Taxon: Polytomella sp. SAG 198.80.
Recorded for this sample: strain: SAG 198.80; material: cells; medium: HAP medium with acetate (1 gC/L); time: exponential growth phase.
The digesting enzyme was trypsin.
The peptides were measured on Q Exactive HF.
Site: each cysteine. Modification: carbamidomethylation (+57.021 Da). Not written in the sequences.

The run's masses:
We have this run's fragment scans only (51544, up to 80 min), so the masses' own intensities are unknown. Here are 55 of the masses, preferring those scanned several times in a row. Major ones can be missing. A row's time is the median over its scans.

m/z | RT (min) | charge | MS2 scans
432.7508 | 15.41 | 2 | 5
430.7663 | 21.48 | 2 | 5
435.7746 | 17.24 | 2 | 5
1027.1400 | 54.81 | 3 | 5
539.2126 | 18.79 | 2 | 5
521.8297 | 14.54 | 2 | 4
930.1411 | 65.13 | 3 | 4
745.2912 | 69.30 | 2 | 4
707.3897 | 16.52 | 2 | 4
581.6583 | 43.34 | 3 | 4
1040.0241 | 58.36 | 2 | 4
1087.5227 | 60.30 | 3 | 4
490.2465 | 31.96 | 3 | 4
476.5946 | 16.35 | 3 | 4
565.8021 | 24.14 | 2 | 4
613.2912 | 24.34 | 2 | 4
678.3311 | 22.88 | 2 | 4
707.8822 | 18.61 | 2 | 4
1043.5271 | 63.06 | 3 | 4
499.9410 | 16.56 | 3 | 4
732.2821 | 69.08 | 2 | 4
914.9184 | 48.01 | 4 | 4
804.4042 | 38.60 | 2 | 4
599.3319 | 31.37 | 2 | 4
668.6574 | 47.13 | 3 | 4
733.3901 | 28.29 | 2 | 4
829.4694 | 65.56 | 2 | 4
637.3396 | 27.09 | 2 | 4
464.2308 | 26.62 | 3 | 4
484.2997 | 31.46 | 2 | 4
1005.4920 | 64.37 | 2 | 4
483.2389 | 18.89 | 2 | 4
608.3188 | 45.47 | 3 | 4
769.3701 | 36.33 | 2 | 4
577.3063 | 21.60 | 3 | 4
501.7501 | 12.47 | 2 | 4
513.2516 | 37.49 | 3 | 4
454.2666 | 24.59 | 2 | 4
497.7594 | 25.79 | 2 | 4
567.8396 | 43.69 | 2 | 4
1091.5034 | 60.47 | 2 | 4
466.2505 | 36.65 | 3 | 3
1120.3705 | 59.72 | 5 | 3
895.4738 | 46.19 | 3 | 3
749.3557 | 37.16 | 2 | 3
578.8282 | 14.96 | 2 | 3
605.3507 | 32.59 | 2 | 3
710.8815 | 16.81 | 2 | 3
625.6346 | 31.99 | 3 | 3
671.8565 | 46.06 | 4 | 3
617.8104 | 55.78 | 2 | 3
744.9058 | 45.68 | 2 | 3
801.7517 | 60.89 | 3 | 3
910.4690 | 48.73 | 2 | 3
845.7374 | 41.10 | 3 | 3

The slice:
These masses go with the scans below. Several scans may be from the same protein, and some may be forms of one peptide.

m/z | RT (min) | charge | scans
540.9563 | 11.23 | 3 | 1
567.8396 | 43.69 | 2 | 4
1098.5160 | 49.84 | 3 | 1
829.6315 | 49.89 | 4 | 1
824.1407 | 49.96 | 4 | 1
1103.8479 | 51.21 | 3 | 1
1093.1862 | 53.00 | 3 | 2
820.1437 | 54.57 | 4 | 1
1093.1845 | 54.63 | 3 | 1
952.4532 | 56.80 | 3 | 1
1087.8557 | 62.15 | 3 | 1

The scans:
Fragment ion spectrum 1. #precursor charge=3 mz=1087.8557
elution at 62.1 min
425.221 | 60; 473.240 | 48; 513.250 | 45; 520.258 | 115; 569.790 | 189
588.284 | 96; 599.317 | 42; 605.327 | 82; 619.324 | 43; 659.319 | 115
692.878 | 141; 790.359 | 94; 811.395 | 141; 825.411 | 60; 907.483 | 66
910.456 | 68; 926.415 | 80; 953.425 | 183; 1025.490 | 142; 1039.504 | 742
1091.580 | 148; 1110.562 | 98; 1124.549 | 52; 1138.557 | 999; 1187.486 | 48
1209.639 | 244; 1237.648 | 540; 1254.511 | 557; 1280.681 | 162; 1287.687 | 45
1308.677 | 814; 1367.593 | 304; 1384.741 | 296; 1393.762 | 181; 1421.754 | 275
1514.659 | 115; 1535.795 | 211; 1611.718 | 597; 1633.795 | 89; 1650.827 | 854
Suggested sequence: IAEERPDVEVVAINDPFIDGEYMAYMFK
Probability: 0.99
Labelled peaks:
y3	425.221
y4	588.284
y5	659.319
y6	790.359
y7	953.425
y10	1254.511
y11	1367.593
y12	1514.659
y13	1611.718
b5	599.317
b7	811.395
b8	910.456
b9	1039.504
b9^2	520.258
b10	1138.557
b10^2	569.790
b11	1237.648
b11^2	619.324
b12	1308.677
b13	1421.754
b14	1535.795
b15	1650.827
b15-NH3	1633.795
a11	1209.639
a12	1280.681
a13	1393.762
int(DPFI)	473.240

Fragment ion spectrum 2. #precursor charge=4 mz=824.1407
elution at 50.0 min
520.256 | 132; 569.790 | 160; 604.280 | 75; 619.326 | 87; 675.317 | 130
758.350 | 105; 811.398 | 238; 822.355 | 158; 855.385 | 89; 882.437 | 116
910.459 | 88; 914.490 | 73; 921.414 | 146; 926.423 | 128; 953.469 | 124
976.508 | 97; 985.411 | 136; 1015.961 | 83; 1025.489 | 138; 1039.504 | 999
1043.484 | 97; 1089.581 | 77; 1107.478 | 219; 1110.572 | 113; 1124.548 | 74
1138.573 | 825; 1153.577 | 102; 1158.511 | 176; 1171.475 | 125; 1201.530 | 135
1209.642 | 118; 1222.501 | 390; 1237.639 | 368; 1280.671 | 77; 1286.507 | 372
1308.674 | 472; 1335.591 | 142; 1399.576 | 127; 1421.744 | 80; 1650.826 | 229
Against scan 1, this peptide measures about 31.99 Da heavier. Recurring here: that scan's b9^2, b10, b10^2, b11, b11^2, b12, b13 and b15. Moved by the same mass: scan 1's y6 to 822.355, y7 to 985.411, y10 to 1286.507, y11 to 1399.576.
Suggested sequence: IAEERPDVEVVAINDPFIDGEYM[Oxidation]AYM[Oxidation]FK
Probability: 0.99
Labelled peaks:
y4	604.280
y5	675.317
y6	822.355
y7	985.411
y9	1171.475
y10	1286.507
y11	1399.576
b7	811.398
b8	910.459
b9	1039.504
b9^2	520.256
b10	1138.573
b10^2	569.790
b11	1237.639
b11^2	619.326
b12	1308.674
b13	1421.744
b15	1650.826
y6-CH4SO	758.350
y7-CH4SO	921.414
y9-CH4SO	1107.478
y10-CH4SO	1222.501
y11-CH4SO	1335.591
a10	1110.572
a11	1209.642

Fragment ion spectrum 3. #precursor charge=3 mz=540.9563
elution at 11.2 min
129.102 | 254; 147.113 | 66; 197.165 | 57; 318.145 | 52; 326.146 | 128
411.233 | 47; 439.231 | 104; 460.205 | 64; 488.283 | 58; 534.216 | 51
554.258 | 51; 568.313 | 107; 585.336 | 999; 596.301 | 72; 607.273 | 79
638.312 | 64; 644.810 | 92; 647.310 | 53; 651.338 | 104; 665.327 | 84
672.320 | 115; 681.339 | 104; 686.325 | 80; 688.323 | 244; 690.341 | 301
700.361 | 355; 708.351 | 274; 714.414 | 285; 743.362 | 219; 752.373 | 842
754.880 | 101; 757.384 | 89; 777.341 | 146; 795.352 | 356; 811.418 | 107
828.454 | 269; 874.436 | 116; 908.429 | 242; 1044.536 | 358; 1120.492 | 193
Suggested sequence: KISTFSEKDPNNIK
Probability: 0.99
Labelled peaks:
y1	147.113
y4	488.283
y5	585.336
y6	700.361
y7	828.454
y9	1044.536
y10^2	596.301
y12^2	690.341
b12^2	681.339
y1-H2O	129.102
y5-NH3	568.313
y7-NH3	811.418
y11-NH3^2	638.312
int(PNN)	326.146
int(PNNI)	439.231
int(SEKD)	460.205

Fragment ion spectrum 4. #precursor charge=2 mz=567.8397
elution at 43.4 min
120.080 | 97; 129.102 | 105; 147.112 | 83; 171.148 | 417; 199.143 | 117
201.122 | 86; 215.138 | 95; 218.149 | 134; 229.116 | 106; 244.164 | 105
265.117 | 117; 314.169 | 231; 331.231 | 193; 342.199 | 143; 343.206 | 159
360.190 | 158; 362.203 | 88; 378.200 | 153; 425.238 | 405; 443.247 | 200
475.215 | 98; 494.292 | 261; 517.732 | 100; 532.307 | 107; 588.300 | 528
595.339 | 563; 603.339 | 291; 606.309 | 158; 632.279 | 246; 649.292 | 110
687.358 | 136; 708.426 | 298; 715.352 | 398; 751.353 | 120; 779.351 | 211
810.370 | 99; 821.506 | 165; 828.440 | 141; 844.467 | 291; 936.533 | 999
Suggested sequence: VVDLITYIAK
Probability: 0.99
Labelled peaks:
y1	147.112
y2	218.149
y3	331.231
y4	494.292
y5	595.339
y6	708.426
y7	821.506
y8	936.533
b2	199.143
b3	314.169
y1-H2O	129.102
y2-NH3	201.122
a2	171.148
int(IT)	215.138
int(DL)	229.116
int(TY)	265.117
int(DLI)	342.199
int(ITY-H2O)	360.190
int(ITY)	378.200
int(DLIT)	443.247

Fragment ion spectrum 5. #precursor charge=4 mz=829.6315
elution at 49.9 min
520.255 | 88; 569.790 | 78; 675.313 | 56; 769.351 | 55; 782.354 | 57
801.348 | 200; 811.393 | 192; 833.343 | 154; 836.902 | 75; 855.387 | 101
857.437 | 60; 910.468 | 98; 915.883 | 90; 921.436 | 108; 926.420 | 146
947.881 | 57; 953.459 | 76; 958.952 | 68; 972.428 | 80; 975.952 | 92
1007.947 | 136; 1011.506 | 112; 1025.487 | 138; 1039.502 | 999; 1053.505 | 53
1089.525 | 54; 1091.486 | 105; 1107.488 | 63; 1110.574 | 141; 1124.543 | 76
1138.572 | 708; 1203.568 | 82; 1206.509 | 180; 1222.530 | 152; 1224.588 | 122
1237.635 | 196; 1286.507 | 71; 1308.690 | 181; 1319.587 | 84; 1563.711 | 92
Suggested sequence: IAEERPDVEVVAINDPFIDGEYMAYM[Oxidation]FK + a potassium ion in place of a proton (+37.956 Da) (site open)
Probability: 0.35
Labelled peaks:
y5	675.313
y13^2	833.343
y15^2	947.881
b7	811.393
b8	910.468
b9	1039.502
b9^2	520.255
b10	1138.572
b10^2	569.790
b11	1237.635
b12	1308.690
y9-CH4SO	1091.486
a9	1011.506
a10	1110.574

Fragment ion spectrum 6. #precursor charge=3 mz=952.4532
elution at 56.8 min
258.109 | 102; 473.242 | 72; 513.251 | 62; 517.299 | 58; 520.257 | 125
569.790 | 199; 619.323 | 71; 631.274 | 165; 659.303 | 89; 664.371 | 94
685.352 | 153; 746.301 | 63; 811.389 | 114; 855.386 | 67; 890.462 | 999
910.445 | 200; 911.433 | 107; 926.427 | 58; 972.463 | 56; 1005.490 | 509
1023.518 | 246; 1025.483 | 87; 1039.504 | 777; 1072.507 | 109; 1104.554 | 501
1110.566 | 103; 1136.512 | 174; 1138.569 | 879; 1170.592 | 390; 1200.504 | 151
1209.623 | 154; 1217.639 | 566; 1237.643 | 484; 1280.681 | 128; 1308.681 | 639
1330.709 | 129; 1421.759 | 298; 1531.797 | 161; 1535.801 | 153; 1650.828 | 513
Against scan 1, the neutral mass is about 406.21 Da lighter. Recurring here: scan 1's b10, b10^2, b11, b11^2, b12, b13, b14 and b15.
Suggested sequence: IAEERPDVEVVAINDPFIDGEYMAY
Probability: 0.90
Labelled peaks:
b7	811.389
b9	1039.504
b9^2	520.257
b10	1138.569
b10^2	569.790
b11	1237.643
b11^2	619.323
b12	1308.681
b13	1421.759
b14	1535.801
b15	1650.828
a12	1280.681
int(DPFI)	473.242
int(PFIDGE)	659.303

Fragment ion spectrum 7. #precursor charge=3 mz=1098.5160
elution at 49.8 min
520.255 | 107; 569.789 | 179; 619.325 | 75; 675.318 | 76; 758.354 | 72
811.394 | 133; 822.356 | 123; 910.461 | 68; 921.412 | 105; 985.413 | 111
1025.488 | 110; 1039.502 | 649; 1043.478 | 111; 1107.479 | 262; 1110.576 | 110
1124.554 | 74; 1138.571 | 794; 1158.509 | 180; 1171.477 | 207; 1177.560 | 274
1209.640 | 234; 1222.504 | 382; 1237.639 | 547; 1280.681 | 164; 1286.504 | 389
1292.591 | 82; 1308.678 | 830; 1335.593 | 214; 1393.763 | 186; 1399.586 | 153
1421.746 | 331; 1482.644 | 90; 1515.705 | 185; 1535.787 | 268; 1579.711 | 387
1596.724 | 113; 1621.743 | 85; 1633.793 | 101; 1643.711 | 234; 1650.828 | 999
The same neutral mass as scan 2, in a different charge state and at about the same time. Recurring here: scan 2's b12, b15, y5, y6, y7, y9, y10 and y11.
Suggested sequence: IAEERPDVEVVAINDPFIDGEYM[Oxidation]AYM[Oxidation]FK
Probability: 0.99
Labelled peaks:
y5	675.318
y6	822.356
y7	985.413
y9	1171.477
y10	1286.504
y11	1399.586
y13	1643.711
b7	811.394
b8	910.461
b9	1039.502
b9^2	520.255
b10	1138.571
b10^2	569.789
b11	1237.639
b11^2	619.325
b12	1308.678
b15	1650.828
y6-CH4SO	758.354
y7-CH4SO	921.412
y9-CH4SO	1107.479
y10-CH4SO	1222.504
y11-CH4SO	1335.593
y13-CH4SO	1579.711
b15-NH3	1633.793
a10	1110.576
a11	1209.640
a12	1280.681

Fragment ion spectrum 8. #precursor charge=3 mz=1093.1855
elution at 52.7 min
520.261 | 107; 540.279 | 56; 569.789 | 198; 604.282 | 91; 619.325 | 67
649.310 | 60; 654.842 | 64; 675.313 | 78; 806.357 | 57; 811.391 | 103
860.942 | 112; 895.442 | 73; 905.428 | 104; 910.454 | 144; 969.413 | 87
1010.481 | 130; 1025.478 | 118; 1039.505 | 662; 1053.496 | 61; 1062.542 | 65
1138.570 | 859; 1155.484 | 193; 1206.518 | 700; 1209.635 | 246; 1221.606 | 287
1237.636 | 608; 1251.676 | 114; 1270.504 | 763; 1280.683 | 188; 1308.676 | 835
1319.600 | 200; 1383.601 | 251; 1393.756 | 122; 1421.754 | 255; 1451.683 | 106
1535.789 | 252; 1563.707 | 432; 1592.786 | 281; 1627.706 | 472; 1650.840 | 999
Relative to scan 7, this peptide measures about 15.99 Da lighter. Shared peaks include scan 7's b9^2, b10, b10^2, b11, b11^2, b12, b15 and y5. Moved by the same mass: scan 7's y6 to 806.357, y7 to 969.413, y9 to 1155.484, y10 to 1270.504, y11 to 1383.601.
Suggested sequence: IAEERPDVEVVAINDPFIDGEYMAYM[Oxidation]FK
Probability: 0.95
Labelled peaks:
y4	604.282
y5	675.313
y6	806.357
y7	969.413
y9	1155.484
y10	1270.504
y11	1383.601
y13	1627.706
b7	811.391
b8	910.454
b9	1039.505
b9^2	520.261
b10	1138.570
b10^2	569.789
b11	1237.636
b11^2	619.325
b12	1308.676
b12^2	654.842
b13	1421.754
b14	1535.789
b15	1650.840
y4-CH4SO	540.279
y11-CH4SO	1319.600
y13-CH4SO	1563.707
a12	1280.683
a13	1393.756

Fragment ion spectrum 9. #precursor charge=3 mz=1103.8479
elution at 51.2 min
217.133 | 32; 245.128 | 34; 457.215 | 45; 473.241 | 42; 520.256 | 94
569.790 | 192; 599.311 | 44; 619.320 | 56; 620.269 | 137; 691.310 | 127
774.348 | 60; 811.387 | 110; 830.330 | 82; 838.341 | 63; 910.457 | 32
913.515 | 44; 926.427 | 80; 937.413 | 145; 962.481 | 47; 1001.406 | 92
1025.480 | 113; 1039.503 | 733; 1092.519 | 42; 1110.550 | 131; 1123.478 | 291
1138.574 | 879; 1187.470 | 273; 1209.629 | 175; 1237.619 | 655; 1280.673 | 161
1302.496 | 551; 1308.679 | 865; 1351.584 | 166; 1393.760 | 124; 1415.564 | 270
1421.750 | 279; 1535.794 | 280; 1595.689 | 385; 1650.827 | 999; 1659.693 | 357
Relative to scan 2, this peptide measures about 15.99 Da heavier. The peaks in common include scan 2's b9^2, b10, b10^2, b11, b11^2, b12, b13 and b15. Shifted by that mass: scan 2's y4 to 620.269, y5 to 691.310, y6 to 838.341, y7 to 1001.406, y9 to 1187.470.
Suggested sequence: IAEERPDVEVVAINDPFIDGEYM[Oxidation]AYM[Dioxidation]FK
Probability: 0.90
Labelled peaks:
y3	457.215
y4	620.269
y5	691.310
y6	838.341
y7	1001.406
y9	1187.470
y10	1302.496
y11	1415.564
y13	1659.693
b5	599.311
b7	811.387
b8	910.457
b9	1039.503
b9^2	520.256
b10	1138.574
b10^2	569.790
b11	1237.619
b11^2	619.320
b12	1308.679
b13	1421.750
b14	1535.794
b15	1650.827
y6-CH4SO	774.348
y7-CH4SO	937.413
y11-CH4SO	1351.584
a12	1280.673
a13	1393.760
int(PF-CO)	217.133
int(PF)	245.128

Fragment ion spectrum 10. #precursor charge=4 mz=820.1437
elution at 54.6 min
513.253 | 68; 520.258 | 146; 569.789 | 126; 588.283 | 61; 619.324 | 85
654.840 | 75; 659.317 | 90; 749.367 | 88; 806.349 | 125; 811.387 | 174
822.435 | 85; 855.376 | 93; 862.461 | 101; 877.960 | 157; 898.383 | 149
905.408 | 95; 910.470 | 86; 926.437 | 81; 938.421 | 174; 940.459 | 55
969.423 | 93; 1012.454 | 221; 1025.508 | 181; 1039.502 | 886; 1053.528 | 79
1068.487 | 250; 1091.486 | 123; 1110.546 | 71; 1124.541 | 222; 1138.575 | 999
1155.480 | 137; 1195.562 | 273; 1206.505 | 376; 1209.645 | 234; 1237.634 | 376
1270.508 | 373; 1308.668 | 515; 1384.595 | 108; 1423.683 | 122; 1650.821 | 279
The same neutral mass as scan 8, in a different charge state, but 2 min later. A modification may sit on another residue here, which would move the fragments between the two sites. The peaks in common include that scan's b11^2, b12, b12^2, b15, y6, y7, y9 and y10.
Suggested sequence: IAEERPDVEVVAINDPFIDGEYM[Oxidation]AYMFK
Probability: 0.90
Labelled peaks:
y4	588.283
y5	659.317
y6	806.349
y7	969.423
y9	1155.480
y10	1270.508
b7	811.387
b8	910.470
b9	1039.502
b9^2	520.258
b10	1138.575
b10^2	569.789
b11	1237.634
b11^2	619.324
b12	1308.668
b12^2	654.840
b15	1650.821
y9-CH4SO	1091.486
y10-CH4SO	1206.505
y17-NH3^2	1012.454
b19-NH3^2	1053.528
a11	1209.645

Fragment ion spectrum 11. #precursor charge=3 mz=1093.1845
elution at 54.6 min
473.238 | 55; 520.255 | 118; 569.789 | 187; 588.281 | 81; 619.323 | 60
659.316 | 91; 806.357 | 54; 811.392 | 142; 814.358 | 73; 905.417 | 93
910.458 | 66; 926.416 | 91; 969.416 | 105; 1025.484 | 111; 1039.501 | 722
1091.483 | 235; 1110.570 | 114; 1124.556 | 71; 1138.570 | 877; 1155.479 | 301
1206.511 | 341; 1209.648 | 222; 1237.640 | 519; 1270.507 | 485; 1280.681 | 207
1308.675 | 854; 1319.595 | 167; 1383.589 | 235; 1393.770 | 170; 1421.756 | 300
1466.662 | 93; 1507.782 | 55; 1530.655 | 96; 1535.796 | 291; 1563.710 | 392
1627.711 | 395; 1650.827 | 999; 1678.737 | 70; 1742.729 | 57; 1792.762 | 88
Same precursor as scan 8, but 2 min later. A modification may sit on another residue here, which would move the fragments between the two sites. Shared peaks include scan 8's b14, b15, y6, y7, y9, y10, y11 and y13.
Suggested sequence: IAEERPDVEVVAINDPFIDGEYM[Oxidation]AYMFK
Probability: 0.95
Labelled peaks:
y4	588.281
y5	659.316
y6	806.357
y7	969.416
y9	1155.479
y10	1270.507
y11	1383.589
y12	1530.655
y13	1627.711
y13^2	814.358
y14	1742.729
b7	811.392
b8	910.458
b9	1039.501
b9^2	520.255
b10	1138.570
b10^2	569.789
b11	1237.640
b11^2	619.323
b12	1308.675
b13	1421.756
b14	1535.796
b15	1650.827
y7-CH4SO	905.417
y9-CH4SO	1091.483
y10-CH4SO	1206.511
y11-CH4SO	1319.595
y12-CH4SO	1466.662
y13-CH4SO	1563.710
y14-CH4SO	1678.737
a10	1110.570
a11	1209.648
a12	1280.681
a13	1393.770
int(DPFI)	473.238

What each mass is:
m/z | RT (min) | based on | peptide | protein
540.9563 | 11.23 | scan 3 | KISTFSEKDPNNIK | Glyceraldehyde-3-phosphate dehydrogenase (A0A7S0V1G1)
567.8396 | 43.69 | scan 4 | VVDLITYIAK | a variant or close relative of Glyceraldehyde-3-phosphate dehydrogenase (A0A7S0V1G1)
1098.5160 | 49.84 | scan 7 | IAEERPDVEVVAINDPFIDGEYM[Oxidation]AYM[Oxidation]FK | Glyceraldehyde-3-phosphate dehydrogenase (A0A7S0V1G1)
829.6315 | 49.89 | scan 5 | IAEERPDVEVVAINDPFIDGEYMAYM[Oxidation]FK with a potassium ion in place of a proton (+37.956 Da); the site is not settled (only a guess) | Glyceraldehyde-3-phosphate dehydrogenase (A0A7S0V1G1), if the peptide is right
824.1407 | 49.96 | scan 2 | IAEERPDVEVVAINDPFIDGEYM[Oxidation]AYM[Oxidation]FK | Glyceraldehyde-3-phosphate dehydrogenase (A0A7S0V1G1)
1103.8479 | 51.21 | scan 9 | IAEERPDVEVVAINDPFIDGEYM[Oxidation]AYM[Dioxidation]FK | Glyceraldehyde-3-phosphate dehydrogenase (A0A7S0V1G1)
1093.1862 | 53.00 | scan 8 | IAEERPDVEVVAINDPFIDGEYMAYM[Oxidation]FK | Glyceraldehyde-3-phosphate dehydrogenase (A0A7S0V1G1)
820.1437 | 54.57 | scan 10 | IAEERPDVEVVAINDPFIDGEYM[Oxidation]AYMFK | Glyceraldehyde-3-phosphate dehydrogenase (A0A7S0V1G1)
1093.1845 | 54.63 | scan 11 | IAEERPDVEVVAINDPFIDGEYM[Oxidation]AYMFK | Glyceraldehyde-3-phosphate dehydrogenase (A0A7S0V1G1)
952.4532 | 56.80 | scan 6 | IAEERPDVEVVAINDPFIDGEYMAY | Glyceraldehyde-3-phosphate dehydrogenase (A0A7S0V1G1)
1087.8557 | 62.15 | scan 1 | IAEERPDVEVVAINDPFIDGEYMAYMFK | Glyceraldehyde-3-phosphate dehydrogenase (A0A7S0V1G1)

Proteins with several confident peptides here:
- Scans 1, 2, 3, 4, 6, 7, 8, 9, 10 and 11: 4 peptides of Glyceraldehyde-3-phosphate dehydrogenase (PPAR00522_LOCUS9514, A0A7S0V1G1, Polytomella parva) or of its close relatives. Scan 5 may belong here too.